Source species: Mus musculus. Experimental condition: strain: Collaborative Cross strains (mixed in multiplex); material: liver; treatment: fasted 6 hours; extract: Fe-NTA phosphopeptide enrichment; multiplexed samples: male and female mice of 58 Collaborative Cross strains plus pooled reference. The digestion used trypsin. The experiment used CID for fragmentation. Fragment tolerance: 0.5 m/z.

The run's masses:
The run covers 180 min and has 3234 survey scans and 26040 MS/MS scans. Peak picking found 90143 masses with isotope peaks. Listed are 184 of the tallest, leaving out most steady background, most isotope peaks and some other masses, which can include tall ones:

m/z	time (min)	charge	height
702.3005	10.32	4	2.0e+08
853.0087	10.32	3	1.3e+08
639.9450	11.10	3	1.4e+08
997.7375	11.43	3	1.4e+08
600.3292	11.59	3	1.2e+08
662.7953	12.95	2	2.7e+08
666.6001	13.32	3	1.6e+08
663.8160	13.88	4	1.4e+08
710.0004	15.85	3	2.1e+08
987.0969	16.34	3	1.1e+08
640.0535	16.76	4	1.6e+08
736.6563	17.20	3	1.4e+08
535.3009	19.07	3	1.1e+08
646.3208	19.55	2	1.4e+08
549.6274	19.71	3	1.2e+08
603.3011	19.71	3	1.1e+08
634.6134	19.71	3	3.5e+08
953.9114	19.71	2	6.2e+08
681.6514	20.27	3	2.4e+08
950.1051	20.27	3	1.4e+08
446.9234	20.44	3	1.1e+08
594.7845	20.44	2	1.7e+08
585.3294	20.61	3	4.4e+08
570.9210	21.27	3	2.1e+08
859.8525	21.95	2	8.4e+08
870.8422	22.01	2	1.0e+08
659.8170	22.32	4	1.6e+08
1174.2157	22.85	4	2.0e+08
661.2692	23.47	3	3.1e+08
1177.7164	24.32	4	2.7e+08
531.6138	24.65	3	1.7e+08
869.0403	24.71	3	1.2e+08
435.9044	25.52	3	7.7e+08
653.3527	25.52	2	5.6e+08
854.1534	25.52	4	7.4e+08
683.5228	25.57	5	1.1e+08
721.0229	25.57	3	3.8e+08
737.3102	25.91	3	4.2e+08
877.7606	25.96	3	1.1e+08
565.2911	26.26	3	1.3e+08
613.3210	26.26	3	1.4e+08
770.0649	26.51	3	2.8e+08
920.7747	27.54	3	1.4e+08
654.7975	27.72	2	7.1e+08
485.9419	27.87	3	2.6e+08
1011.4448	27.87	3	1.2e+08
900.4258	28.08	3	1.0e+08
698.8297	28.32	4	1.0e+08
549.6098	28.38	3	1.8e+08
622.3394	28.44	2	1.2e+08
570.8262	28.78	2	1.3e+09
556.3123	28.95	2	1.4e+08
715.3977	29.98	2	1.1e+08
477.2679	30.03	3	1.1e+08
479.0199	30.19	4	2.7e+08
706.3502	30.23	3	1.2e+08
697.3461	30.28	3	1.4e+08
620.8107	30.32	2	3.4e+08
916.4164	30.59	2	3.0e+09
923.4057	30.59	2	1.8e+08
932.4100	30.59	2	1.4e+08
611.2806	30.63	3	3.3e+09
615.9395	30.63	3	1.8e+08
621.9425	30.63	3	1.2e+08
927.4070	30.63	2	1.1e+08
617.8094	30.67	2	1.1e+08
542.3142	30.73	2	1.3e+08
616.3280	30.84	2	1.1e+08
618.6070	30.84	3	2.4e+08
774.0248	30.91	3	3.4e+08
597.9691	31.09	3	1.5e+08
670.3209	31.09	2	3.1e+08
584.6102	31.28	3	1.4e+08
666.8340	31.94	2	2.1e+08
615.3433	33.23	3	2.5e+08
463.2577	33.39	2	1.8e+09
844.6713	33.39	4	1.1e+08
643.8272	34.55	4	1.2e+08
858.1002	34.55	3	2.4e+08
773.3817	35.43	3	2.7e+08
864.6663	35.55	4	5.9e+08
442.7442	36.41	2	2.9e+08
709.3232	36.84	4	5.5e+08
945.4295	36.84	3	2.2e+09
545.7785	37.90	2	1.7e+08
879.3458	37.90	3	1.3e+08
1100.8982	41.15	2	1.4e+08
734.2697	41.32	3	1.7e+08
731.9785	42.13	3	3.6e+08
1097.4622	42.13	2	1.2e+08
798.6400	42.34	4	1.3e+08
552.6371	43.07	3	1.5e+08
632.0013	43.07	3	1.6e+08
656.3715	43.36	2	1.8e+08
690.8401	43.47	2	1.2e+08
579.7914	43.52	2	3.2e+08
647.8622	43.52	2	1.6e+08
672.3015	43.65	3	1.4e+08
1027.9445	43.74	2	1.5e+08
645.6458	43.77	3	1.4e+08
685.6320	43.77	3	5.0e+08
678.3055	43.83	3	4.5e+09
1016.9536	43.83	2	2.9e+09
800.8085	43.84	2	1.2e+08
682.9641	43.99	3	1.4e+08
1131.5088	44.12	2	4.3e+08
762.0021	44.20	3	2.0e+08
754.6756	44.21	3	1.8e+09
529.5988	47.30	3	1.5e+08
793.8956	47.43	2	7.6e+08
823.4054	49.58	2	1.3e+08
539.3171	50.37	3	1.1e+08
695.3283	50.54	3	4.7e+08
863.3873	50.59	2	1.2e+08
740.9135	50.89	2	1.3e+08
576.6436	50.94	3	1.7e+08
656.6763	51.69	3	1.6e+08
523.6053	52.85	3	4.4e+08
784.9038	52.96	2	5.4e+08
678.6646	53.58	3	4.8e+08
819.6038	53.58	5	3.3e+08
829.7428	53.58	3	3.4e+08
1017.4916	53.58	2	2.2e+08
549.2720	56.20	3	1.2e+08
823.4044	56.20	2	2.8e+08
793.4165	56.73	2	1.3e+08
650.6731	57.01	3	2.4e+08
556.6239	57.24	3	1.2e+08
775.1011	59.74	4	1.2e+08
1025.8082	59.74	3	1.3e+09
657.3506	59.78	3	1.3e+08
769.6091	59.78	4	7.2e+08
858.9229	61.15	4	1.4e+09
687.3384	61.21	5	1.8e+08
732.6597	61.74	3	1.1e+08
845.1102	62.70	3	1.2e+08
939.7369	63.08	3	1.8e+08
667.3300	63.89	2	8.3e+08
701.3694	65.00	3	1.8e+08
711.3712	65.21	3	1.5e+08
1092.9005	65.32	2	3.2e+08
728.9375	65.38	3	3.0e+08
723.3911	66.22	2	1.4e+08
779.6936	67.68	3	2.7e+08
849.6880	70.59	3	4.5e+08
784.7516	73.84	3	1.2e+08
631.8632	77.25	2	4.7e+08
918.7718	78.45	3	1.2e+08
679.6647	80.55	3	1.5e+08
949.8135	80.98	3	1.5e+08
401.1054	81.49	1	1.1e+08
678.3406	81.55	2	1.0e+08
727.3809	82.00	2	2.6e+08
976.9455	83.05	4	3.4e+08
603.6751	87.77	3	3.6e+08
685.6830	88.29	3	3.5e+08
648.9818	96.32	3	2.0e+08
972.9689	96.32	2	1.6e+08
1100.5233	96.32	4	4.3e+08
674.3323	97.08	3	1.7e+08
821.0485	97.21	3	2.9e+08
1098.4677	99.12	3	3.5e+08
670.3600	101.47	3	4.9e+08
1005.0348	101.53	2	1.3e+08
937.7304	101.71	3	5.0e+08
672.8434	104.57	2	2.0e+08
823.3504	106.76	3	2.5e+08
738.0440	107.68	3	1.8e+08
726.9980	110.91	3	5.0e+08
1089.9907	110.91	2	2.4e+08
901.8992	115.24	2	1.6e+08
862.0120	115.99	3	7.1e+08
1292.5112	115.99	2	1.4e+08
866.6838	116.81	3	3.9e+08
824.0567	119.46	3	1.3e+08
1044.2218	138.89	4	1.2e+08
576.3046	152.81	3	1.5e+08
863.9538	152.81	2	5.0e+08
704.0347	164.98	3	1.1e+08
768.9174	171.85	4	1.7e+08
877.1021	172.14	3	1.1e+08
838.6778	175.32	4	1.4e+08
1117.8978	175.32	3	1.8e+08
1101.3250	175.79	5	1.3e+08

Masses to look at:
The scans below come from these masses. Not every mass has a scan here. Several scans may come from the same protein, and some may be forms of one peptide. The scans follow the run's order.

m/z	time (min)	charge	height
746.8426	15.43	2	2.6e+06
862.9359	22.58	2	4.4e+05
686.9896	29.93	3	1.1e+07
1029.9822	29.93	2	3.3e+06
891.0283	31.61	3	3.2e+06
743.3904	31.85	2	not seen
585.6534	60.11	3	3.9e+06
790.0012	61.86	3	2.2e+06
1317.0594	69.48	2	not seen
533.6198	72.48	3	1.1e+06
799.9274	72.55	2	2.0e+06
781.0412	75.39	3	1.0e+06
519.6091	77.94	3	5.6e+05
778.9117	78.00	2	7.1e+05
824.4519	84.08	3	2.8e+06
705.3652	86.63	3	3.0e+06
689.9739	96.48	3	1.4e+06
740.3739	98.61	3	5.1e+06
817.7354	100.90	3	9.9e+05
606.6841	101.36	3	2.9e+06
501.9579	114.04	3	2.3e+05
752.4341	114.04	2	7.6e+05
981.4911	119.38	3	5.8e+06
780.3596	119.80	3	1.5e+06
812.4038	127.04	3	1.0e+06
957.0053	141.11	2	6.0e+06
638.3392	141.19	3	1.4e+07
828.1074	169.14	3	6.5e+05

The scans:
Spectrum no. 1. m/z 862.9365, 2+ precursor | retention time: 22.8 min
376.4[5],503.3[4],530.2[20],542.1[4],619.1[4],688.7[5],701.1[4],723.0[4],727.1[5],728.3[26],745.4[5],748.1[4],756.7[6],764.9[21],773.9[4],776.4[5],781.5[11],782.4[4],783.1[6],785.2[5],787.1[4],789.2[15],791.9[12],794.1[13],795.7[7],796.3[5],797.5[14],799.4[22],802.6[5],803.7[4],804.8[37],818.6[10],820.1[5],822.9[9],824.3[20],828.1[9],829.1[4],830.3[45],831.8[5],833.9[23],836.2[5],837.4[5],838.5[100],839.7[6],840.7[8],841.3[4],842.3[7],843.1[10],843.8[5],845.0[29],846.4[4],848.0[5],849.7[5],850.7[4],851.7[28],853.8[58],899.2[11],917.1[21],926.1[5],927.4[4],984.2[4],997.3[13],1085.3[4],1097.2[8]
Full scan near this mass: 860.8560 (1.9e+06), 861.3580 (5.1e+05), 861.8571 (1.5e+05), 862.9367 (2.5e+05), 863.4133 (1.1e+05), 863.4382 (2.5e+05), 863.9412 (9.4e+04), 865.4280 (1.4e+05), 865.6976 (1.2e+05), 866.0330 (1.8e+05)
Likeliest peptide: (tmt)-NS(ph)ETGGAAPTPGK(tmt)
Reliability: 80%
Also possible: (tmt)-NSET(ph)GGAAPTPGK(tmt), 20%
From: SH2 domain-containing adapter protein E (She, Q8BSD5)
Fragment ions for the first candidate: 530.2 -> y(3) | 542.1 -> b(3)-H3PO4 | 728.3 -> y(5) | 799.4 -> y(6) | 837.4 -> b(6)-H2O | 853.8 -> p-H2O²⁺ | 899.2 -> b(8)-H3PO4 | 926.1 -> b(7) | 927.4 -> y(8) | 997.3 -> b(8)

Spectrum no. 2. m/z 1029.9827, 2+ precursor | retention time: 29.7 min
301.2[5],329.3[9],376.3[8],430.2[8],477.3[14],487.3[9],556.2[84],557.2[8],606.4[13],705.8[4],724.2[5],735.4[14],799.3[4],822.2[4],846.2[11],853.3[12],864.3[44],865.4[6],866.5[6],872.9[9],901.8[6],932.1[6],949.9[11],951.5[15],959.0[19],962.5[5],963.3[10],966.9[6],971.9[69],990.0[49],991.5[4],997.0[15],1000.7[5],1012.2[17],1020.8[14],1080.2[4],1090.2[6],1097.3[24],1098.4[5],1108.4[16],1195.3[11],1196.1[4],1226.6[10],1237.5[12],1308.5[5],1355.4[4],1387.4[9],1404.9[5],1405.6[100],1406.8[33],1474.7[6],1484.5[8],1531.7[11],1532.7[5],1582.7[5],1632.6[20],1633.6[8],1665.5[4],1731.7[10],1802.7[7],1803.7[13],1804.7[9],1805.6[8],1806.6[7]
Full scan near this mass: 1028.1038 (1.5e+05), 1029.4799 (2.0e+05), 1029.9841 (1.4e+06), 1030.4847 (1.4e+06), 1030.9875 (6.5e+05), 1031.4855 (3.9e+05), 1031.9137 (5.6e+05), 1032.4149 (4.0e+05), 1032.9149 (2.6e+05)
Likeliest peptide: (tmt)-VTGS(ph)PAEEDEEETK(tmt)
Reliability: 99%
From: Coilin (Coil, Q5SU73)
Fragment ions: 301.2 -> a(1) | 329.3 -> b(1) | 376.3 -> y(1) | 430.2 -> b(2) | 477.3 -> y(2) | 487.3 -> b(3) | 556.2 -> b(4)-H3PO4 | 557.2 -> b(4)-H3PO4 13C | 606.4 -> y(3) | 724.2 -> b(6)-H3PO4 | 735.4 -> y(4) | 822.2 -> b(6) | 853.3 -> b(7)-H3PO4 | 864.3 -> y(5) | 865.4 -> y(5) 13C | 951.5 -> b(7) | 962.5 -> y(6)-NH3 | 1020.8 -> p-H2O²⁺ | 1080.2 -> b(8) | 1097.3 -> b(9)-H3PO4 | 1098.4 -> b(9)-H3PO4 13C | 1108.4 -> y(7) | 1195.3 -> b(9) | 1226.6 -> b(10)-H3PO4 | 1237.5 -> y(8) | 1308.5 -> y(9) | 1355.4 -> b(11)-H3PO4 | 1405.6 -> y(10) | 1406.8 -> y(10) 13C | 1474.7 -> y(11)-H3PO4 | 1484.5 -> b(12)-H3PO4 | 1531.7 -> y(12)-H3PO4 | 1532.7 -> y(12)-H3PO4 13C | 1582.7 -> b(12) | 1632.6 -> y(13)-H3PO4 | 1633.6 -> y(13)-H3PO4 13C | 1665.5 -> b(13)-H2O

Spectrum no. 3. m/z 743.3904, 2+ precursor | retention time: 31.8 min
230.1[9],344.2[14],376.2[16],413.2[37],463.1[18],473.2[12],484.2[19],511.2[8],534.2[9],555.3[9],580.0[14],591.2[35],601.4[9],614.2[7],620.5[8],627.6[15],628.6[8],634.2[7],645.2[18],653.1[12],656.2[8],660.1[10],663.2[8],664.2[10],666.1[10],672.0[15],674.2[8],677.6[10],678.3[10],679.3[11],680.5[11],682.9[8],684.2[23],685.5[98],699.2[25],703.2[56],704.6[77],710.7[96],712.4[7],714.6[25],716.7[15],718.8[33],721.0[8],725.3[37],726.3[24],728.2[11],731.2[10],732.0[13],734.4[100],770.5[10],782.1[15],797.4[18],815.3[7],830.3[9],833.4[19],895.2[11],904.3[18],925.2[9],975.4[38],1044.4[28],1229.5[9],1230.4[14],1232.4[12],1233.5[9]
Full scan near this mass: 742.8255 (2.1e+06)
Likeliest peptide: (tmt)-NS(ph)AAELGASK(tmt)
Reliability: 99%
From: SH2 domain-containing adapter protein E (She, Q8BSD5)
Fragment ions: 344.2 -> b(1) | 376.2 -> y(1) | 413.2 -> b(2)-H3PO4 | 463.1 -> y(2) | 484.2 -> b(3)-H3PO4 | 511.2 -> b(2) | 534.2 -> y(3) | 555.3 -> b(4)-H3PO4 | 591.2 -> y(4) | 653.1 -> b(4) | 684.2 -> b(5)-H3PO4 | 734.4 -> p-H2O²⁺ | 782.1 -> b(5) | 815.3 -> y(6)-H2O | 833.4 -> y(6) | 895.2 -> b(6) | 904.3 -> y(7) | 975.4 -> y(8) | 1044.4 -> y(9)-H3PO4

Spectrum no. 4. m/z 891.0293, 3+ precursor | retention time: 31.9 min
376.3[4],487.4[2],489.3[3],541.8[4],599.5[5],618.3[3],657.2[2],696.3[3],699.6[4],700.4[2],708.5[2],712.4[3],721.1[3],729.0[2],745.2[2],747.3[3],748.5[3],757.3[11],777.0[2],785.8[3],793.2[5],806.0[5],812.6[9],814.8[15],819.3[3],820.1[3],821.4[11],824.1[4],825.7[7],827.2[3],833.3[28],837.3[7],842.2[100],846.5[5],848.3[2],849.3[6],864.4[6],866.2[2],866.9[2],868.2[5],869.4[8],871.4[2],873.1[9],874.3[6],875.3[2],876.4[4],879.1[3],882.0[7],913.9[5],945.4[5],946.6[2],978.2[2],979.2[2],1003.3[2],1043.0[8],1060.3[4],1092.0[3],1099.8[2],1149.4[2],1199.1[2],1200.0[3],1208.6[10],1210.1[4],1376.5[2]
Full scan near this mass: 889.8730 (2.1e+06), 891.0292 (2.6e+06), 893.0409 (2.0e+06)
Likeliest peptide: no reliable match

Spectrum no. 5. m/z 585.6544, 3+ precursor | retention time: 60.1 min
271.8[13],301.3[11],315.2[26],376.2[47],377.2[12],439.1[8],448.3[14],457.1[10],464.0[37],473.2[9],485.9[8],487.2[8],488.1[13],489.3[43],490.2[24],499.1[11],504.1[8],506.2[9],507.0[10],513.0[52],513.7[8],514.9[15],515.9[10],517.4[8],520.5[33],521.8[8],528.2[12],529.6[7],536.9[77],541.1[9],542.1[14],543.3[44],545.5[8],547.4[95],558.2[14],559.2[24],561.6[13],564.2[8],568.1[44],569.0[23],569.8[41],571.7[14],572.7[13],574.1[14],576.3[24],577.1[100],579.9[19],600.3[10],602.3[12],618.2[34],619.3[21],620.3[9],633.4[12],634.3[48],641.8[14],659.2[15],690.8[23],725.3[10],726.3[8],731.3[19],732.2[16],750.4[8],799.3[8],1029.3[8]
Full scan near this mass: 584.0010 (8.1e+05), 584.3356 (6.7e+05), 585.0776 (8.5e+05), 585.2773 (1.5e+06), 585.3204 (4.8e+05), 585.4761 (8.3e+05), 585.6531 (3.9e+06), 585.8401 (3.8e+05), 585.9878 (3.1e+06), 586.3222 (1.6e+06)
Likeliest peptide: (tmt)-RSSS(ph)PAELELK(tmt)
Reliability: 45%
Also possible: (tmt)-RSS(ph)SPAELELK(tmt), 25%; (tmt)-RS(ph)SSPAELELK(tmt), 25%
From: Ral GTPase-activating protein subunit alpha-2 (Ralgapa2, A3KGS3)
Fragment ions for the first candidate: 315.2 -> b(4)-H3PO4²⁺ | 376.2 -> y(1) | 377.2 -> y(1) 13C | 448.3 -> b(6)²⁺ | 464.0 -> b(7)-H3PO4²⁺ | 473.2 -> b(2) | 489.3 -> y(2) | 513.0 -> b(7)²⁺ | 514.9 -> y(7)²⁺ | 520.5 -> b(8)-H3PO4²⁺ | 569.8 -> b(8)²⁺ | 600.3 -> y(3)-H2O | 618.2 -> y(3) | 634.3 -> b(9)²⁺ | 641.8 -> y(9)²⁺ | 731.3 -> y(4)

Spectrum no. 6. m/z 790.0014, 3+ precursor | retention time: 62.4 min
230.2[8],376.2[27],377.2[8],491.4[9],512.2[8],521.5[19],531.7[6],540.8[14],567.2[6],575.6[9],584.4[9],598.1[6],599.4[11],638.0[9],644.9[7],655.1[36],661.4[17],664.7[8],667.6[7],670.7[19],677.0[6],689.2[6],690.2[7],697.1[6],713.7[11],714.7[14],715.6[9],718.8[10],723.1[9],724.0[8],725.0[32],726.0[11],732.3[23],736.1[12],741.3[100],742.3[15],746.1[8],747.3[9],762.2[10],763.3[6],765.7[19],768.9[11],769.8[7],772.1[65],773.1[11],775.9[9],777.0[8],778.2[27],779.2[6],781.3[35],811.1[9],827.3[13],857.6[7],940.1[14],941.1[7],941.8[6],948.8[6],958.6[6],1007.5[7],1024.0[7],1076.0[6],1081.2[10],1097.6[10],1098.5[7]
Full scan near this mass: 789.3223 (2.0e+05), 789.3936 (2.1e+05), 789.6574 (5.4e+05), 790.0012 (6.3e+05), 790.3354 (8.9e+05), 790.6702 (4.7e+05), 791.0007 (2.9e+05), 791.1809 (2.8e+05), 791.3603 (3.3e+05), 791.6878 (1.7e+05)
Likeliest peptide: (tmt)-SDS(ph)DLLTC(cam)SPTEDATM(ox)GSR
Reliability: 50%
Also possible: (tmt)-S(ph)DSDLLTC(cam)SPTEDATM(ox)GSR, 40%; (tmt)-SDSDLLTC(cam)S(ph)PTEDATM(ox)GSR, 5%
From: Ankyrin repeat and SAM domain-containing protein 1A (Anks1a, P59672)
Fragment ions for the first candidate: 540.8 -> y(10)²⁺ | 567.2 -> y(5) | 584.4 -> y(11)²⁺ | 599.4 -> b(3) | 664.7 -> y(12)²⁺ | 827.3 -> b(5) | 1097.6 -> b(18)²⁺

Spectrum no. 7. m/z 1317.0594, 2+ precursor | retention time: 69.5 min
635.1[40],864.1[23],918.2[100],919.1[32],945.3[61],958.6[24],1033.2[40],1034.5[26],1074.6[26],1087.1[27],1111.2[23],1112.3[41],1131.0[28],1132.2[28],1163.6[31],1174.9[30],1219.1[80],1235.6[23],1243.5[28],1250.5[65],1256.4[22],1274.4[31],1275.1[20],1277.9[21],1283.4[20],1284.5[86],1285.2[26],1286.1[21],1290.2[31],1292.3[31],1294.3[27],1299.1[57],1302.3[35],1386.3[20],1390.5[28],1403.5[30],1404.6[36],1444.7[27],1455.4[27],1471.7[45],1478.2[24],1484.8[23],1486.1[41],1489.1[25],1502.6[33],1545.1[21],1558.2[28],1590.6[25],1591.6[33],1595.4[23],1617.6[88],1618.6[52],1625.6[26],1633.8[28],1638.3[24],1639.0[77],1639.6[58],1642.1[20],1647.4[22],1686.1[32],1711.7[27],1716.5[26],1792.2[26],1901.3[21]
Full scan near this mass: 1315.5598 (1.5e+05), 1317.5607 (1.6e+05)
Likeliest peptide: (tmt)-AEAAEEDETVEVDVS(ph)DEEMAR
Reliability: 90%
From: M-phase phosphoprotein 6 (Mphosph6, Q9D1Q1)
Fragment ions: 635.1 -> y(5) | 918.2 -> y(8)-H3PO4 | 919.1 -> y(8)-H3PO4 13C | 945.3 -> b(7) | 1033.2 -> y(9)-H3PO4 | 1256.4 -> b(10)-H2O | 1274.4 -> b(10) | 1403.5 -> b(11) | 1502.6 -> b(12) | 1590.6 -> y(14)-H3PO4 | 1617.6 -> b(13) | 1618.6 -> b(13) 13C | 1716.5 -> b(14)

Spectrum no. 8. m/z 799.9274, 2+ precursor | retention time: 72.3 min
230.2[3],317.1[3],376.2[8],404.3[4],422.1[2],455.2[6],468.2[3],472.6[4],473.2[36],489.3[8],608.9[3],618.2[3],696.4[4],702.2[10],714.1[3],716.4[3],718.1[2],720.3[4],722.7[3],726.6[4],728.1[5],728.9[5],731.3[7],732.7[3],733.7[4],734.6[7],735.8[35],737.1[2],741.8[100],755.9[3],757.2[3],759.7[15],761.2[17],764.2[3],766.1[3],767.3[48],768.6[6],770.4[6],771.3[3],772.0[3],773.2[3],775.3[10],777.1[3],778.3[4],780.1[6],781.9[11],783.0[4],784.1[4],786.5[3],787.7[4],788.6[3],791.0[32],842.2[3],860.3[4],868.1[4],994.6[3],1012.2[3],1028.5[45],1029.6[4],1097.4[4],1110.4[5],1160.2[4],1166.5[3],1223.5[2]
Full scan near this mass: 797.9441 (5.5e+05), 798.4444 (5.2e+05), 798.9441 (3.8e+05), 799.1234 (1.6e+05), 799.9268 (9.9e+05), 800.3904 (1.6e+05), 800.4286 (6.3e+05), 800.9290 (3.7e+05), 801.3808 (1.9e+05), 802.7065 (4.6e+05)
Likeliest peptide: (tmt)-SSS(ph)PAELELK(tmt)
Reliability: 95%
From: Ral GTPase-activating protein subunit alpha-2 (Ralgapa2, A3KGS3)
Fragment ions: 317.1 -> b(1) | 404.3 -> b(2) | 473.2 -> b(3)-H3PO4 | 489.3 -> y(2) | 618.2 -> y(3) | 731.3 -> y(4) | 770.4 -> b(6)-H3PO4 | 771.3 -> b(6)-H3PO4 13C | 791.0 -> p-H2O²⁺ | 1028.5 -> y(7) | 1029.6 -> y(7) 13C | 1097.4 -> y(8)-H3PO4 | 1110.4 -> b(8) | 1223.5 -> b(9)

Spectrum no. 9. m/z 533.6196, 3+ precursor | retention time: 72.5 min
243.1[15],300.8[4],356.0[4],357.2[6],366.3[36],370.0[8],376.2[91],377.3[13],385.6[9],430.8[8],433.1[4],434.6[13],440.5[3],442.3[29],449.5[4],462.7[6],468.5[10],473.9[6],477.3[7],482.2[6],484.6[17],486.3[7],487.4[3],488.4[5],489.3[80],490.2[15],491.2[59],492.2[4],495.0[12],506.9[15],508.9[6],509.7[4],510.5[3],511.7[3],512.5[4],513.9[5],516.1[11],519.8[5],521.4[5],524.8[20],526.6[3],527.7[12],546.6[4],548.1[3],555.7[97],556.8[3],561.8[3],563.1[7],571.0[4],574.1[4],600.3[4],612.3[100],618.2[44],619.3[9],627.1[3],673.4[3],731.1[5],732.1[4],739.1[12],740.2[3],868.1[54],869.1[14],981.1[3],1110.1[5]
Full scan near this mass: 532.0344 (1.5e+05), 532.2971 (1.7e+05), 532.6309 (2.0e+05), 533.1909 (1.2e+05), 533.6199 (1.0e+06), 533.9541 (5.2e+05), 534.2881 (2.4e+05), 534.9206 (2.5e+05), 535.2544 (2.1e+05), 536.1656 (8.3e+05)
Likeliest peptide: (tmt)-SSS(ph)PAELELK(tmt)
Reliability: 50%
Also possible: (tmt)-SS(ph)SPAELELK(tmt), 25%; (tmt)-S(ph)SSPAELELK(tmt), 20%
From: Ral GTPase-activating protein subunit alpha-2 (Ralgapa2, A3KGS3)
Fragment ions for the first candidate: 366.3 -> y(4)²⁺ | 370.0 -> b(5)²⁺ | 376.2 -> y(1) | 377.3 -> y(1) 13C | 385.6 -> b(6)-H3PO4²⁺ | 430.8 -> y(5)²⁺ | 434.6 -> b(6)²⁺ | 442.3 -> b(7)-H3PO4²⁺ | 489.3 -> y(2) | 490.2 -> y(2) 13C | 491.2 -> b(7)²⁺ | 506.9 -> b(8)-H3PO4²⁺ | 527.7 -> p-H2O³⁺ | 555.7 -> b(8)²⁺ | 571.0 -> b(3) | 600.3 -> y(3)-H2O | 612.3 -> b(9)²⁺ | 618.2 -> y(3) | 619.3 -> y(3) 13C | 739.1 -> b(5) | 740.2 -> b(5) 13C | 868.1 -> b(6) | 869.1 -> b(6) 13C

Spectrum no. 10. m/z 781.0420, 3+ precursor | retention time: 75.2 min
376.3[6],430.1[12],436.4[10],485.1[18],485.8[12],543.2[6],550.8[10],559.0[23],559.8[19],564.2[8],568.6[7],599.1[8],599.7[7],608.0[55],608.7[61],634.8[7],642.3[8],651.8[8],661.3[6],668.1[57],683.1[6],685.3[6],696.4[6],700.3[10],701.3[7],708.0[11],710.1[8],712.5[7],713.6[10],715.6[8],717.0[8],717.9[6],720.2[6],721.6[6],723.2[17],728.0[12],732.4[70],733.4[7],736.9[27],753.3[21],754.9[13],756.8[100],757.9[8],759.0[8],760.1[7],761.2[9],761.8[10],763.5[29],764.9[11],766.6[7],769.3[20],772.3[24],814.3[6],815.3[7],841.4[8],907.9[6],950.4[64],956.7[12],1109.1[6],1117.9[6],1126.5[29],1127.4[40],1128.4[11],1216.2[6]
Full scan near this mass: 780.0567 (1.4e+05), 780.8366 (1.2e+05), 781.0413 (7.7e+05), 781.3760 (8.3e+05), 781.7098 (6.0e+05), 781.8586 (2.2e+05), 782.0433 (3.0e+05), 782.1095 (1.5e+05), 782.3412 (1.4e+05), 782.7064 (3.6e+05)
Likeliest peptide: (tmt)-SRS(ph)DVDMDPGSATAVLGPTR
Reliability: 85%
Also possible: (tmt)-S(ph)RSDVDMDPGSATAVLGPTR, 15%
From: Isoform 5 of Rho guanine nucleotide exchange factor 1 (Arhgef1, Q61210-5) (or a close relative)
Fragment ions for the first candidate: 430.1 -> y(4) | 436.4 -> b(6)-H3PO4²⁺ | 485.1 -> b(6)²⁺ | 543.2 -> y(5) | 550.8 -> b(7)²⁺ | 559.0 -> b(8)-H3PO4²⁺ | 608.7 -> b(8)²⁺ | 642.3 -> y(6) | 685.3 -> b(10)²⁺ | 696.4 -> y(7)-NH3 | 814.3 -> y(8) | 841.4 -> b(14)-H2O²⁺ | 956.7 -> b(16)²⁺ | 1126.5 -> y(12)

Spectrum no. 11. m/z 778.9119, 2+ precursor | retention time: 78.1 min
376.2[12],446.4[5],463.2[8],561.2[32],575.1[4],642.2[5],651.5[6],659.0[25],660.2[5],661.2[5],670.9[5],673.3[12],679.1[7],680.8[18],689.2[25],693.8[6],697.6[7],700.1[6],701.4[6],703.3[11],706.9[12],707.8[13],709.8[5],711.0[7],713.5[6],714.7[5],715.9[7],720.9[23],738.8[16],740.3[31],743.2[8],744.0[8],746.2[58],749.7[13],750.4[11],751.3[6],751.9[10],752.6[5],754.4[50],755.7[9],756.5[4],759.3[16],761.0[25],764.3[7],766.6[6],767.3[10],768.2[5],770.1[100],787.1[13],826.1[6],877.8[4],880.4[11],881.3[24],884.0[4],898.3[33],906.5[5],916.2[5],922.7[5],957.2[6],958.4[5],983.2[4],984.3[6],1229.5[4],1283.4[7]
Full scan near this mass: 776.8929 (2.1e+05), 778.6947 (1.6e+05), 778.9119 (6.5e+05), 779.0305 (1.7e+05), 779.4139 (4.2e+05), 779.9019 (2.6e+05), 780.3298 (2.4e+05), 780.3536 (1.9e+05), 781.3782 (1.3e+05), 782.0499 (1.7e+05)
Likeliest peptide: (tmt)-S(ph)FDQPPLSK(tmt)
Reliability: 99%
From: Arf-GAP with Rho-GAP domain, ANK repeat and PH domain-containing protein 3 (Arap3, Q8R5G7)
Fragment ions: 376.2 -> y(1) | 463.2 -> y(2) | 561.2 -> b(3)-H3PO4 | 659.0 -> b(3) | 660.2 -> b(3) 13C | 673.3 -> y(4) | 689.2 -> b(4)-H3PO4 | 770.1 -> p-H2O²⁺ | 787.1 -> b(4) | 880.4 -> y(6)-H2O | 881.3 -> y(6)-NH3 | 898.3 -> y(6)

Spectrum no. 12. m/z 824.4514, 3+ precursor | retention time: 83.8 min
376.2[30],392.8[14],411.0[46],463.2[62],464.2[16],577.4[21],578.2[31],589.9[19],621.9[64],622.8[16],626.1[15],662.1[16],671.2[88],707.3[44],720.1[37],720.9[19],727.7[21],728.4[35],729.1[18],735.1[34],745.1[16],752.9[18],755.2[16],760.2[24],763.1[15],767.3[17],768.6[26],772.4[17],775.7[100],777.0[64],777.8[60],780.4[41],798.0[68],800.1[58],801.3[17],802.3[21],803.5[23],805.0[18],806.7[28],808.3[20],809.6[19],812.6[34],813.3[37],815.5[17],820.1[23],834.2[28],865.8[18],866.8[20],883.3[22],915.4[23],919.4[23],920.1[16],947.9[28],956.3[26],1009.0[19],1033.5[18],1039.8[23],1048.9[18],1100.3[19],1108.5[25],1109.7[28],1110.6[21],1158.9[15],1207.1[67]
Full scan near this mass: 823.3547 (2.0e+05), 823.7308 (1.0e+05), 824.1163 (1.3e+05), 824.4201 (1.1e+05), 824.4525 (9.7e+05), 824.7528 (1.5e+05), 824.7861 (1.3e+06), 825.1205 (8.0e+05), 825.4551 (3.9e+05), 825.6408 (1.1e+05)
Likeliest peptide: (tmt)-K(tmt)QS(ph)QSQDVLVLEDSK(tmt)
Reliability: 75%
Also possible: (tmt)-K(tmt)QSQS(ph)QDVLVLEDSK(tmt), 25%
From: ATP-binding cassette sub-family C member 2 (Abcc2, Q8VI47)
Fragment ions for the first candidate: 376.2 -> y(1) | 392.8 -> b(3)-H3PO4²⁺ | 463.2 -> y(2) | 464.2 -> y(2) 13C | 578.2 -> y(3) | 621.9 -> b(7)-H3PO4²⁺ | 671.2 -> b(7)²⁺ or b(8)-H3PO4²⁺ | 707.3 -> y(4) | 720.1 -> b(8)²⁺ | 727.7 -> b(9)-H3PO4²⁺ | 777.0 -> b(9)²⁺ | 802.3 -> y(5)-H2O | 834.2 -> b(11)-H3PO4²⁺ | 883.3 -> b(11)²⁺ | 919.4 -> y(6) | 947.9 -> b(12)²⁺ | 1048.9 -> b(14)²⁺

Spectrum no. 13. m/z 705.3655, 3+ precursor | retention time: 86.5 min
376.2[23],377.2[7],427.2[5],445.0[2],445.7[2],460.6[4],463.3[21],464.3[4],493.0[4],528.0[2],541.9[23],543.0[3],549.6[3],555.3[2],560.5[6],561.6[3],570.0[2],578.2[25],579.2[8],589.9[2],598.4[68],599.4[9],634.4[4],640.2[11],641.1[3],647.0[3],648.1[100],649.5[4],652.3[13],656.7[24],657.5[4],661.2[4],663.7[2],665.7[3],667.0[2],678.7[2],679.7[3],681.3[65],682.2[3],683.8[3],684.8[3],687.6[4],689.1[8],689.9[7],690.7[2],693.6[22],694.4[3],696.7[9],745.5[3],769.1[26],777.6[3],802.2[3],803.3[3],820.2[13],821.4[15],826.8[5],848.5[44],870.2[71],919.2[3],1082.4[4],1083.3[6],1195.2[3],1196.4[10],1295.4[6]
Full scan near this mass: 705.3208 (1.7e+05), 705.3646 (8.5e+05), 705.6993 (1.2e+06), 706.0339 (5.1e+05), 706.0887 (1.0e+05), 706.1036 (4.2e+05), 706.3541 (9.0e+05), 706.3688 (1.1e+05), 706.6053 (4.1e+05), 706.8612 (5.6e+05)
Likeliest peptide: (tmt)-QSQS(ph)QDVLVLEDSK(tmt)
Reliability: 50%
Also possible: (tmt)-QS(ph)QSQDVLVLEDSK(tmt), 50%
From: ATP-binding cassette sub-family C member 2 (Abcc2, Q8VI47)
Fragment ions for the first candidate: 376.2 -> y(1) | 377.2 -> y(1) 13C | 427.2 -> b(2)-H2O | 463.3 -> y(2) | 464.3 -> y(2) 13C | 541.9 -> b(7)²⁺ | 578.2 -> y(3) | 579.2 -> y(3) 13C | 598.4 -> b(8)²⁺ | 648.1 -> b(9)²⁺ | 769.1 -> b(11)²⁺ | 820.2 -> y(5) | 870.2 -> b(13)²⁺ | 1082.4 -> b(7)

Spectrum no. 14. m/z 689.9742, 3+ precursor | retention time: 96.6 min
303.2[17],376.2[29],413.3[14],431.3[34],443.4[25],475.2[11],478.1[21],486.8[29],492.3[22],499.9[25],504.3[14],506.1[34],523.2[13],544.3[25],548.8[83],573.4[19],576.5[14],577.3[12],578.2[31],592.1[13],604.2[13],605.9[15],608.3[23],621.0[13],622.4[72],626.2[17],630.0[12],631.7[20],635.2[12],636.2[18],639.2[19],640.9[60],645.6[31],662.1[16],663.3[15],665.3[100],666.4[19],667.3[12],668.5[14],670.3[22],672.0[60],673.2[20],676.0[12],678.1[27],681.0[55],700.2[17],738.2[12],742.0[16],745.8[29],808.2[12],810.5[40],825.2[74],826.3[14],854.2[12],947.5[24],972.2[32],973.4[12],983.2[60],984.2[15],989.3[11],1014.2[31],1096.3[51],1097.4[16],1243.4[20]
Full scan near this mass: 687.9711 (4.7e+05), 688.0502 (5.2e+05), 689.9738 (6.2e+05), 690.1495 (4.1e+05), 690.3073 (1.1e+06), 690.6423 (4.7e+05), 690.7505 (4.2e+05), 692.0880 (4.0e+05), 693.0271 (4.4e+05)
Likeliest peptide: (tmt)-QAS(ph)EEELFC(cam)SFQQR
Reliability: 99%
From: Probable imidazolonepropionase (Amdhd1, Q9DBA8)
Fragment ions: 303.2 -> y(2) | 431.3 -> y(3) | 486.8 -> y(7)²⁺ | 499.9 -> b(7)-H3PO4²⁺ | 548.8 -> b(7)²⁺ | 573.4 -> b(8)-H3PO4²⁺ | 578.2 -> y(4) | 622.4 -> b(8)²⁺ | 665.3 -> y(5) | 666.4 -> y(5) 13C | 672.0 -> y(10)²⁺ | 745.8 -> b(10)²⁺ | 808.2 -> y(6)-NH3 | 810.5 -> b(11)-H2O²⁺ | 825.2 -> y(6) | 826.3 -> y(6) 13C | 854.2 -> b(5) | 947.5 -> b(13)²⁺ | 972.2 -> y(7) | 983.2 -> b(6) | 984.2 -> b(6) 13C | 1096.3 -> b(7) | 1097.4 -> b(7) 13C | 1243.4 -> b(8)

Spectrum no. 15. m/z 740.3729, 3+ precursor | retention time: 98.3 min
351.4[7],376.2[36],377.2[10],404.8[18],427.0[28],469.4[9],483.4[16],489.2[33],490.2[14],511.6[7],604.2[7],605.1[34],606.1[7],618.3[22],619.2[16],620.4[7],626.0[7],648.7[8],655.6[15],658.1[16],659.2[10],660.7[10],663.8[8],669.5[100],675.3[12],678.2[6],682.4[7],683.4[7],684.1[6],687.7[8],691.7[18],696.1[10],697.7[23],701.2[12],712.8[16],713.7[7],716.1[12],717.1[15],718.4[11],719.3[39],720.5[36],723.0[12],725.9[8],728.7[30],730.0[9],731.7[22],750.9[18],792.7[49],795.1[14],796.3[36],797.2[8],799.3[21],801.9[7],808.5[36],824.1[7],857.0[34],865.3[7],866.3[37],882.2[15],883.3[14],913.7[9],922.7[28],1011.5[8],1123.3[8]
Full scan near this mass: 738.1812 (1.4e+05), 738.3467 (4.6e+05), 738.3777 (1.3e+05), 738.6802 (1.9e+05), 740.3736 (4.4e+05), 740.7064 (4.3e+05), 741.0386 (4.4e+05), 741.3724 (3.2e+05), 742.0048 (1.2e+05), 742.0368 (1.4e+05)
Likeliest peptide: (tmt)-ELGEHGLY(ph)EYTELK(tmt)
Reliability: 99%
From: Aldehyde dehydrogenase 1A1 (Aldh1a1, P24549) (or a close relative)
Fragment ions: 376.2 -> y(1) | 377.2 -> y(1) 13C | 483.4 -> b(7)²⁺ | 489.2 -> y(2) | 490.2 -> y(2) 13C | 605.1 -> b(8)²⁺ | 618.3 -> y(3) | 669.5 -> b(9)²⁺ | 675.3 -> y(8)-H2O²⁺ | 684.1 -> y(8)²⁺ | 712.8 -> y(9)²⁺ | 719.3 -> y(4) | 750.9 -> b(10)²⁺ | 857.0 -> b(12)-H2O²⁺ | 866.3 -> b(12)²⁺ | 1011.5 -> y(6)

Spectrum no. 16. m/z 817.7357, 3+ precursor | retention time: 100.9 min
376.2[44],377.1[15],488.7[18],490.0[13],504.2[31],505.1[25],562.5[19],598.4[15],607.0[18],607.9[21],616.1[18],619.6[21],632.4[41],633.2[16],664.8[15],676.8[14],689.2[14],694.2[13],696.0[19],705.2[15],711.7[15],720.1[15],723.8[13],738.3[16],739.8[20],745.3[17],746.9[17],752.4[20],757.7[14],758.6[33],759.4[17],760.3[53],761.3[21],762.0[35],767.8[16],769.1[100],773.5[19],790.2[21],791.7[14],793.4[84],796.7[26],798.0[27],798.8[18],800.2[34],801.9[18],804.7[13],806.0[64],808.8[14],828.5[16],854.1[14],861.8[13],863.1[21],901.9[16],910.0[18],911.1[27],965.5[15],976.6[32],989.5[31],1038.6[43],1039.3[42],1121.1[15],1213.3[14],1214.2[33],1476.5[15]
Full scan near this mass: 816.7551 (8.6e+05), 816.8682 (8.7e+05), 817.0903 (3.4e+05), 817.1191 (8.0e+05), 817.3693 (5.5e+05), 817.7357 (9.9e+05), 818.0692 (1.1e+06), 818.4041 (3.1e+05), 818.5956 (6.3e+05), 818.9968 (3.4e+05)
Likeliest peptide: (tmt)-IM(ox)S(ph)SIGEGIDFSQEQQK(tmt)
Reliability: 50%
Also possible: (tmt)-IM(ox)SS(ph)IGEGIDFSQEQQK(tmt), 50%
From: Ankyrin repeat and SAM domain-containing protein 1A (Anks1a, P59672)
Fragment ions for the first candidate: 376.2 -> y(1) | 377.1 -> y(1) 13C | 488.7 -> y(6)²⁺ | 504.2 -> y(2) | 562.5 -> y(7)²⁺ | 598.4 -> b(9)-H2O²⁺ | 616.1 -> b(10)-H3PO4²⁺ | 619.6 -> y(8)²⁺ | 632.4 -> y(3) | 633.2 -> y(3) 13C | 664.8 -> b(10)²⁺ | 676.8 -> y(9)²⁺ | 689.2 -> b(11)-H3PO4²⁺ | 696.0 -> y(10)-H2O²⁺ | 705.2 -> y(10)²⁺ | 738.3 -> b(11)²⁺ | 769.1 -> y(11)²⁺ | 798.0 -> y(12)²⁺ | 965.5 -> b(15)-H2O²⁺ | 976.6 -> y(6) | 989.5 -> b(16)-H3PO4²⁺ | 1038.6 -> b(16)²⁺ | 1213.3 -> b(9)

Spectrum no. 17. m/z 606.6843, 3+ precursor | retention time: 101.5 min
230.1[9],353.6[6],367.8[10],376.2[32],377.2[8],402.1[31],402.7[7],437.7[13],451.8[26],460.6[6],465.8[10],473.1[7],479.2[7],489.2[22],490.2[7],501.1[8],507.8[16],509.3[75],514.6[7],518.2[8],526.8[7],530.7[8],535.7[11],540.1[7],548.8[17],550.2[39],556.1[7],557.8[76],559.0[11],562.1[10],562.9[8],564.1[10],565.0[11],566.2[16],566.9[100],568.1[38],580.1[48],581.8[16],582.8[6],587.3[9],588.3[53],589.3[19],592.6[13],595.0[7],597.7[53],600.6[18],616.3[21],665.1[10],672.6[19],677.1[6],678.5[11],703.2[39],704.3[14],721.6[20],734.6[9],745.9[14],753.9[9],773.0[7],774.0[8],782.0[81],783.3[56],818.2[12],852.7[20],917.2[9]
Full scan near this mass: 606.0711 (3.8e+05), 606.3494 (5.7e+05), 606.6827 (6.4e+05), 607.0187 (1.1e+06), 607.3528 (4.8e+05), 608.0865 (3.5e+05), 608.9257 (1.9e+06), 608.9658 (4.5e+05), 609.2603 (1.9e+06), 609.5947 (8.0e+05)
Likeliest peptide: (tmt)-FK(tmt)S(ph)VDDVIK(tmt)
Reliability: 99%
From: Aldehyde dehydrogenase 1A1 (Aldh1a1, P24549)
Fragment ions: 367.8 -> b(2)²⁺ | 376.2 -> y(1) | 402.1 -> b(3)-H3PO4²⁺ | 451.8 -> b(4)-H3PO4²⁺ or b(3)²⁺ | 489.2 -> y(2) | 490.2 -> y(2) 13C | 501.1 -> b(4)²⁺ | 509.3 -> b(5)-H3PO4²⁺ | 566.9 -> b(6)-H3PO4²⁺ | 588.3 -> y(3) | 589.3 -> y(3) 13C | 600.6 -> p-H2O³⁺ | 616.3 -> b(7)-H3PO4²⁺ or b(6)²⁺ | 665.1 -> b(7)²⁺ | 703.2 -> y(4) | 704.3 -> y(4) 13C | 721.6 -> y(8)²⁺ or b(8)²⁺ | 818.2 -> y(5)

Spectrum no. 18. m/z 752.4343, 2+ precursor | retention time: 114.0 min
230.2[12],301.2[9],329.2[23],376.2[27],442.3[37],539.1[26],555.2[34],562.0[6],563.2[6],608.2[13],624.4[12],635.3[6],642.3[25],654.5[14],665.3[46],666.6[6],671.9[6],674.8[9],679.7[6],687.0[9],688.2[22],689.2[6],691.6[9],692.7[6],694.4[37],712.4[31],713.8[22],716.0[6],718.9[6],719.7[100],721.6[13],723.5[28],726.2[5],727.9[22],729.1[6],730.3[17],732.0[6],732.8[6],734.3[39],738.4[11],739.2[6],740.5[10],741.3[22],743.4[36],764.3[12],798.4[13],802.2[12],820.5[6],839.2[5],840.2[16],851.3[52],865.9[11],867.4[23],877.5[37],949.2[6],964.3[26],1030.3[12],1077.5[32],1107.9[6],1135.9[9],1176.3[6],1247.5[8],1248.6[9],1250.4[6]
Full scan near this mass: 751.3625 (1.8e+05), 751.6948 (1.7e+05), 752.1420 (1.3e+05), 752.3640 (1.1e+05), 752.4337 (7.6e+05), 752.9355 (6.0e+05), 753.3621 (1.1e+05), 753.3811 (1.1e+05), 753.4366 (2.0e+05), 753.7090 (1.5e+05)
Likeliest peptide: (tmt)-VLISVGS(ph)YK(tmt)
Reliability: 99%
From: Guanine nucleotide exchange protein SMCR8 (Smcr8, Q3UMB5)
Fragment ions: 301.2 -> a(1) | 329.2 -> b(1) | 376.2 -> y(1) | 442.3 -> b(2) | 539.1 -> y(2) | 555.2 -> b(3) | 608.2 -> y(3)-H3PO4 | 624.4 -> b(4)-H2O | 642.3 -> b(4) | 665.3 -> y(4)-H3PO4 | 688.2 -> y(3)-H2O | 741.3 -> b(5) | 743.4 -> p-H2O²⁺ | 764.3 -> y(5)-H3PO4 | 798.4 -> b(6) | 851.3 -> y(6)-H3PO4 | 867.4 -> b(7)-H3PO4 | 949.2 -> y(6) | 964.3 -> y(7)-H3PO4 | 1030.3 -> b(8)-H3PO4 | 1077.5 -> y(8)-H3PO4

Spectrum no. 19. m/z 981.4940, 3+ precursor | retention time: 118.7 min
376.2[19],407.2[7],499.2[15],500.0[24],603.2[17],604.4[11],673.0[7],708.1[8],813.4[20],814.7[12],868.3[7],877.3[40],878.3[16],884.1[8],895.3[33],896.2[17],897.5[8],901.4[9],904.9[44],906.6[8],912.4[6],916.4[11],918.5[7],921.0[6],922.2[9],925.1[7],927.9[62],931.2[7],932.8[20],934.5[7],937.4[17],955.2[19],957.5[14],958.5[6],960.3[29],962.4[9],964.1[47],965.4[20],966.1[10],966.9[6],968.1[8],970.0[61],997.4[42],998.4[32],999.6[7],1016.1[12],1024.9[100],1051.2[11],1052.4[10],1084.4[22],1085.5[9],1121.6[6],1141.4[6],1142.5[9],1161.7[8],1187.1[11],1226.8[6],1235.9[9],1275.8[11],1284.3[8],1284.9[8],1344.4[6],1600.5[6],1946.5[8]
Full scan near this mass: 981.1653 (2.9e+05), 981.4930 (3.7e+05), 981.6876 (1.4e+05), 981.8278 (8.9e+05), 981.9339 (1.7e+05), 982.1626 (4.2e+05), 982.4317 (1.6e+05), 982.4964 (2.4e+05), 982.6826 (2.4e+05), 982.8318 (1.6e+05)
Likeliest peptide: (tmt)-NSS(ph)PSISPNTSFASDGSPSPLGGIK(tmt)
Reliability: 65%
Also possible: (tmt)-NS(ph)SPSISPNTSFASDGSPSPLGGIK(tmt), 20%
From: 5'-3' exoribonuclease 2 (Xrn2, Q9DBR1)
Fragment ions for the first candidate: 376.2 -> y(1) | 407.2 -> y(6)²⁺ | 499.2 -> y(8)²⁺ | 500.0 -> b(3)-H3PO4 | 603.2 -> y(4) | 708.1 -> y(13)²⁺ | 813.4 -> y(6) | 877.3 -> b(6)-H2O | 884.1 -> b(7)-H3PO4 | 895.3 -> b(6) | 896.2 -> b(6) 13C | 901.4 -> b(15)²⁺ | 921.0 -> b(16)-H2O²⁺ | 932.8 -> y(17)²⁺ | 964.1 -> b(17)-H2O²⁺ or b(7)-H2O | 997.4 -> y(8) | 998.4 -> y(8) 13C | 1024.9 -> y(19)²⁺ | 1084.4 -> y(9) | 1085.5 -> y(9) 13C | 1121.6 -> b(21)-H3PO4²⁺ | 1141.4 -> y(10) | 1161.7 -> b(21)-H2O²⁺ | 1284.3 -> b(24)²⁺

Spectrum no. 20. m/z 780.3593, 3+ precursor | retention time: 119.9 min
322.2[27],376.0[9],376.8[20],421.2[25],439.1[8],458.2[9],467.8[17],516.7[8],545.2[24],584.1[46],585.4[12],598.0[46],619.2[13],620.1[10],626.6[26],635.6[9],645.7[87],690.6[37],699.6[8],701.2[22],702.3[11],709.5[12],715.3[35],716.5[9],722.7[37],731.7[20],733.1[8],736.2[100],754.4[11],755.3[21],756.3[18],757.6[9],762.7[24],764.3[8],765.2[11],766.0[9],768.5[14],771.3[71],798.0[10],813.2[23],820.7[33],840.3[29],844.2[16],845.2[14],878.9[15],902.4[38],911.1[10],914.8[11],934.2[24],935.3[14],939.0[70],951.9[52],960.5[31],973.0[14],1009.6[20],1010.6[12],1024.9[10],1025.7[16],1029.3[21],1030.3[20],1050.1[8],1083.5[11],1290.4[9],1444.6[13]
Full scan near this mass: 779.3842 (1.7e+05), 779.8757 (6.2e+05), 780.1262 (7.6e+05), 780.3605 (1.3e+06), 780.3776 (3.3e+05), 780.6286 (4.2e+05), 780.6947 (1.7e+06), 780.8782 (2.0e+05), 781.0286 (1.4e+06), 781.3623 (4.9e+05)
Likeliest peptide: (tmt)-DLSSS(ph)PPGPYGQEMYVFR
Reliability: 65%
Also possible: (tmt)-DLSS(ph)SPPGPYGQEMYVFR, 25%; (tmt)-DLS(ph)SSPPGPYGQEMYVFR, 5%
From: 5'-AMP-activated protein kinase subunit beta-2 (Prkab2, Q6PAM0)
Fragment ions for the first candidate: 322.2 -> y(2) | 421.2 -> y(3) | 458.2 -> b(2) | 516.7 -> b(8)-H2O²⁺ | 545.2 -> b(3) | 584.1 -> y(4) | 645.7 -> y(10)²⁺ | 699.6 -> b(12)-H3PO4²⁺ | 701.2 -> b(5)-H3PO4 | 702.3 -> b(5)-H3PO4 13C | 715.3 -> y(5) | 722.7 -> y(12)²⁺ | 771.3 -> y(13)²⁺ | 813.2 -> b(13)²⁺ | 844.2 -> y(6) | 911.1 -> b(15)-H3PO4²⁺ | 1009.6 -> b(16)²⁺ | 1029.3 -> y(8) | 1050.1 -> b(8)

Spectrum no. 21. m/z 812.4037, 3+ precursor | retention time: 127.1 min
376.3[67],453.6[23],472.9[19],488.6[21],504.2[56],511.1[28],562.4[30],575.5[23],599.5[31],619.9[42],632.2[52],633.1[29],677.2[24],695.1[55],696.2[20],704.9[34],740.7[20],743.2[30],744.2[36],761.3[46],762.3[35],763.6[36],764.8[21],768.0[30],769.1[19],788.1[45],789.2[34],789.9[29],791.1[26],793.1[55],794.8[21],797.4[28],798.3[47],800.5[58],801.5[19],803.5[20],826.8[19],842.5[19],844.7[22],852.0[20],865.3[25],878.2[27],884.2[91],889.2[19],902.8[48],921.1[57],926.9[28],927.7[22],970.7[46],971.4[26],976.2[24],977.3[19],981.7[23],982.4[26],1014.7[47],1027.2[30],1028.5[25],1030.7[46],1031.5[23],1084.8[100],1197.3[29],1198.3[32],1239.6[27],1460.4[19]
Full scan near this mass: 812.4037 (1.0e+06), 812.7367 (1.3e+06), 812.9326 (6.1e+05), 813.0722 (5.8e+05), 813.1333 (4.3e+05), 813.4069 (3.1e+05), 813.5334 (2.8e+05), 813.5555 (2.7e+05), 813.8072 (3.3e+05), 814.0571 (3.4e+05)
Likeliest peptide: (tmt)-IMS(ph)SIGEGIDFSQEQQK(tmt)
Reliability: 50%
Also possible: (tmt)-IMSS(ph)IGEGIDFSQEQQK(tmt), 45%
From: Ankyrin repeat and SAM domain-containing protein 1A (Anks1a, P59672)
Fragment ions for the first candidate: 376.3 -> y(1) | 488.6 -> y(6)²⁺ | 504.2 -> y(2) | 562.4 -> y(7)²⁺ | 599.5 -> b(9)²⁺ | 619.9 -> y(8)²⁺ | 632.2 -> y(3) | 704.9 -> y(10)²⁺ | 761.3 -> y(4) | 798.3 -> y(12)²⁺ | 800.5 -> b(6)-H3PO4 | 801.5 -> b(6)-H3PO4 13C | 902.8 -> b(14)²⁺ | 976.2 -> y(6) | 977.3 -> y(6) 13C | 981.7 -> y(15)²⁺ or b(16)-H3PO4²⁺ | 1027.2 -> b(7) | 1030.7 -> b(16)²⁺ | 1197.3 -> b(9)

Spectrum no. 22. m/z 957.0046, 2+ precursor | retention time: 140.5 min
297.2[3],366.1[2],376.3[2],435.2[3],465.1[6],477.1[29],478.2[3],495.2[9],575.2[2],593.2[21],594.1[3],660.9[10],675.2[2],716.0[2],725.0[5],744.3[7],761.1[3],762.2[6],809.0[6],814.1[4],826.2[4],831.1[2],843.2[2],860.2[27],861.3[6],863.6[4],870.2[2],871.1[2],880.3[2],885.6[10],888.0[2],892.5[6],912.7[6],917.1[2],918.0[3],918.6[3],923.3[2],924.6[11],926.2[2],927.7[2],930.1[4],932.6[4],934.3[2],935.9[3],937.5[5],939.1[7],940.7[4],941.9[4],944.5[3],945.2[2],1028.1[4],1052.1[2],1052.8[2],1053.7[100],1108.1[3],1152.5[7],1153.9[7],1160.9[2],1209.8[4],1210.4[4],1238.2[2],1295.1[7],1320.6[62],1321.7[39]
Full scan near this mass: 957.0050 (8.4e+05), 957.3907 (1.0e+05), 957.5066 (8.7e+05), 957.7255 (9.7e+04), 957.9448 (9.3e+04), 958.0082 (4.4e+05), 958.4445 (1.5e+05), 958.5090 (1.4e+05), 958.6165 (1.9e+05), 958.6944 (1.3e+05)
Likeliest peptide: (ac)-SS(ph)PAQPAVPAPLADLK(tmt)
Reliability: 90%
Also possible: (ac)-S(ph)SPAQPAVPAPLADLK(tmt), 5%
From: Aldehyde dehydrogenase 1A1 (Aldh1a1, P24549)
Fragment ions for the first candidate: 366.1 -> a(3) | 376.3 -> y(1) | 465.1 -> b(4) | 495.2 -> b(5)-H3PO4 | 575.2 -> b(5)-H2O | 593.2 -> b(5) | 594.1 -> b(5) 13C | 660.9 -> y(11)²⁺ | 675.2 -> y(4) | 725.0 -> y(12)²⁺ | 744.3 -> b(7)-NH3 | 761.1 -> b(7) | 762.2 -> b(8)-H3PO4 | 809.0 -> y(14)²⁺ | 860.2 -> b(8) | 861.3 -> b(8) 13C | 885.6 -> y(6) | 892.5 -> y(15)²⁺ | 1053.7 -> y(8) | 1152.5 -> y(9) | 1320.6 -> y(11) | 1321.7 -> y(11) 13C

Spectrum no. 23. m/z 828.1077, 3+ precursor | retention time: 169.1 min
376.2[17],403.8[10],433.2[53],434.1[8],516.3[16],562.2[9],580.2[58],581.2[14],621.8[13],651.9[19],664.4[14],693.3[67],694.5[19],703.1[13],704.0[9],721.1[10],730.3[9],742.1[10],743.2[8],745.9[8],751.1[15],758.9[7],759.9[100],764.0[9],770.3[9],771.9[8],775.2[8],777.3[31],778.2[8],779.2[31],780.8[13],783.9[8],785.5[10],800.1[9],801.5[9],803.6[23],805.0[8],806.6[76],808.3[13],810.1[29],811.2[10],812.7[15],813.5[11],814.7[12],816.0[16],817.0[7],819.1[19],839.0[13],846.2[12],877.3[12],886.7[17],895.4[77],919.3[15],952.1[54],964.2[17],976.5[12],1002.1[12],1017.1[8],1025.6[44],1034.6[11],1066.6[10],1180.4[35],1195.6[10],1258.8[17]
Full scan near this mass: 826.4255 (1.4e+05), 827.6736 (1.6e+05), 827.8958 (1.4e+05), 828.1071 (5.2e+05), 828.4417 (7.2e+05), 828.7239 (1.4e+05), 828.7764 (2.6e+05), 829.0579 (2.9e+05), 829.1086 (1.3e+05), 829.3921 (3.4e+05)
Likeliest peptide: (tmt)-S(ph)PGLLSSDNPQLSALLM(ox)GK(tmt)
Reliability: 95%
From: Lysine-specific demethylase 6A (Kdm6a, O70546)
Fragment ions: 376.2 -> y(1) | 403.8 -> y(5)²⁺ | 433.2 -> y(2) | 434.1 -> y(2) 13C | 562.2 -> y(3)-H2O | 580.2 -> y(3) | 581.2 -> y(3) 13C | 651.9 -> y(10)²⁺ | 664.4 -> b(4) | 693.3 -> y(4) | 694.5 -> y(4) 13C | 759.9 -> b(12)²⁺ | 777.3 -> b(5) | 778.2 -> b(5) 13C | 803.6 -> b(13)²⁺ | 810.1 -> y(13)²⁺ | 839.0 -> b(14)²⁺ | 846.2 -> b(6)-H2O or b(15)-H3PO4²⁺ | 877.3 -> y(6) | 895.4 -> b(15)²⁺ | 952.1 -> b(16)²⁺ | 976.5 -> b(17)-H3PO4²⁺ | 1025.6 -> b(17)²⁺ | 1034.6 -> y(18)-H2O²⁺ | 1180.4 -> b(9)

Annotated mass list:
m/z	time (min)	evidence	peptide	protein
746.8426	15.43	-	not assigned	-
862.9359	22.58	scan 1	(tmt)-NS(ph)ETGGAAPTPGK(tmt) (site uncertain)	She
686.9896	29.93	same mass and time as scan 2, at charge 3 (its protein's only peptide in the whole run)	(tmt)-VTGS(ph)PAEEDEEETK(tmt)	Coil (rests on one peptide)
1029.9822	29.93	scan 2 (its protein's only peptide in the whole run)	(tmt)-VTGS(ph)PAEEDEEETK(tmt)	Coil (rests on one peptide)
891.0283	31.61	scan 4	not assigned	-
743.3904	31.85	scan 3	(tmt)-NS(ph)AAELGASK(tmt)	She
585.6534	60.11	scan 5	(tmt)-RSSS(ph)PAELELK(tmt) (site uncertain)	Ralgapa2
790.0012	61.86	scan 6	(tmt)-SDS(ph)DLLTC(cam)SPTEDATM(ox)GSR (site uncertain)	Anks1a
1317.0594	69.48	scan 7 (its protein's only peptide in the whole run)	(tmt)-AEAAEEDETVEVDVS(ph)DEEMAR	Mphosph6 (rests on one peptide)
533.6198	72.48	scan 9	(tmt)-SSS(ph)PAELELK(tmt) (site uncertain)	Ralgapa2
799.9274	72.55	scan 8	(tmt)-SSS(ph)PAELELK(tmt)	Ralgapa2
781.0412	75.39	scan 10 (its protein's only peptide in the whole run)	(tmt)-SRS(ph)DVDMDPGSATAVLGPTR (site uncertain)	Arhgef1 (or a close relative) (rests on one peptide)
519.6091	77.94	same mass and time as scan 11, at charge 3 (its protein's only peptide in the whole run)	(tmt)-S(ph)FDQPPLSK(tmt)	Arap3 (rests on one peptide)
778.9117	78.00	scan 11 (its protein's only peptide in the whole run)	(tmt)-S(ph)FDQPPLSK(tmt)	Arap3 (rests on one peptide)
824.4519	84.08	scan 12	(tmt)-K(tmt)QS(ph)QSQDVLVLEDSK(tmt) (site uncertain)	Abcc2
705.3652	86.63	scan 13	(tmt)-QSQS(ph)QDVLVLEDSK(tmt) (site uncertain)	Abcc2
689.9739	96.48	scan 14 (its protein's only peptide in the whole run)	(tmt)-QAS(ph)EEELFC(cam)SFQQR	Amdhd1 (rests on one peptide)
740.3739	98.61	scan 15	(tmt)-ELGEHGLY(ph)EYTELK(tmt)	Aldh1a1 (or a close relative)
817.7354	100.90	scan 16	(tmt)-IM(ox)S(ph)SIGEGIDFSQEQQK(tmt) (site uncertain)	Anks1a
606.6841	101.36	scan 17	(tmt)-FK(tmt)S(ph)VDDVIK(tmt)	Aldh1a1
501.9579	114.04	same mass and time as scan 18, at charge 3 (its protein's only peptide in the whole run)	(tmt)-VLISVGS(ph)YK(tmt)	Smcr8 (rests on one peptide)
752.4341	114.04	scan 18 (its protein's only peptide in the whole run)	(tmt)-VLISVGS(ph)YK(tmt)	Smcr8 (rests on one peptide)
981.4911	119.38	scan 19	(tmt)-NSS(ph)PSISPNTSFASDGSPSPLGGIK(tmt) (site uncertain)	Xrn2
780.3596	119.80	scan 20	(tmt)-DLSSS(ph)PPGPYGQEMYVFR (site uncertain)	Prkab2
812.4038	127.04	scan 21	(tmt)-IMS(ph)SIGEGIDFSQEQQK(tmt) (site uncertain)	Anks1a
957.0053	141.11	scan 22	(ac)-SS(ph)PAQPAVPAPLADLK(tmt) (site uncertain)	Aldh1a1
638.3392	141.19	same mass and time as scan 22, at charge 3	(ac)-SS(ph)PAQPAVPAPLADLK(tmt) (site uncertain)	Aldh1a1
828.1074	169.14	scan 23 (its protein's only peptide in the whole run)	(tmt)-S(ph)PGLLSSDNPQLSALLM(ox)GK(tmt)	Kdm6a (rests on one peptide)

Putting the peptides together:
- Scans 1 and 3: 2 peptides of SH2 domain-containing adapter protein E (She, Q8BSD5). These scans cover residues 63-75 and 79-88 of its 492 residues.
- Scans 5, 8 and 9: 2 peptides of Ral GTPase-activating protein subunit alpha-2 (Ralgapa2, A3KGS3). These scans cover residues 817-827 of its 1872 residues.
- Scans 6, 16 and 21: 2 peptides of Ankyrin repeat and SAM domain-containing protein 1A (Anks1a, P59672). These scans cover residues 642-660 and 690-706 of its 1150 residues.
- Scans 12 and 13: 2 peptides of ATP-binding cassette sub-family C member 2 (Abcc2, Q8VI47). These scans cover residues 277-291 of its 1543 residues.
- Scans 15, 17 and 22: 3 peptides of Aldehyde dehydrogenase 1A1 (Aldh1a1, P24549). These scans cover residues 2-17, 411-419 and 477-490 of its 501 residues. 1 of the peptides could also come from a close relative.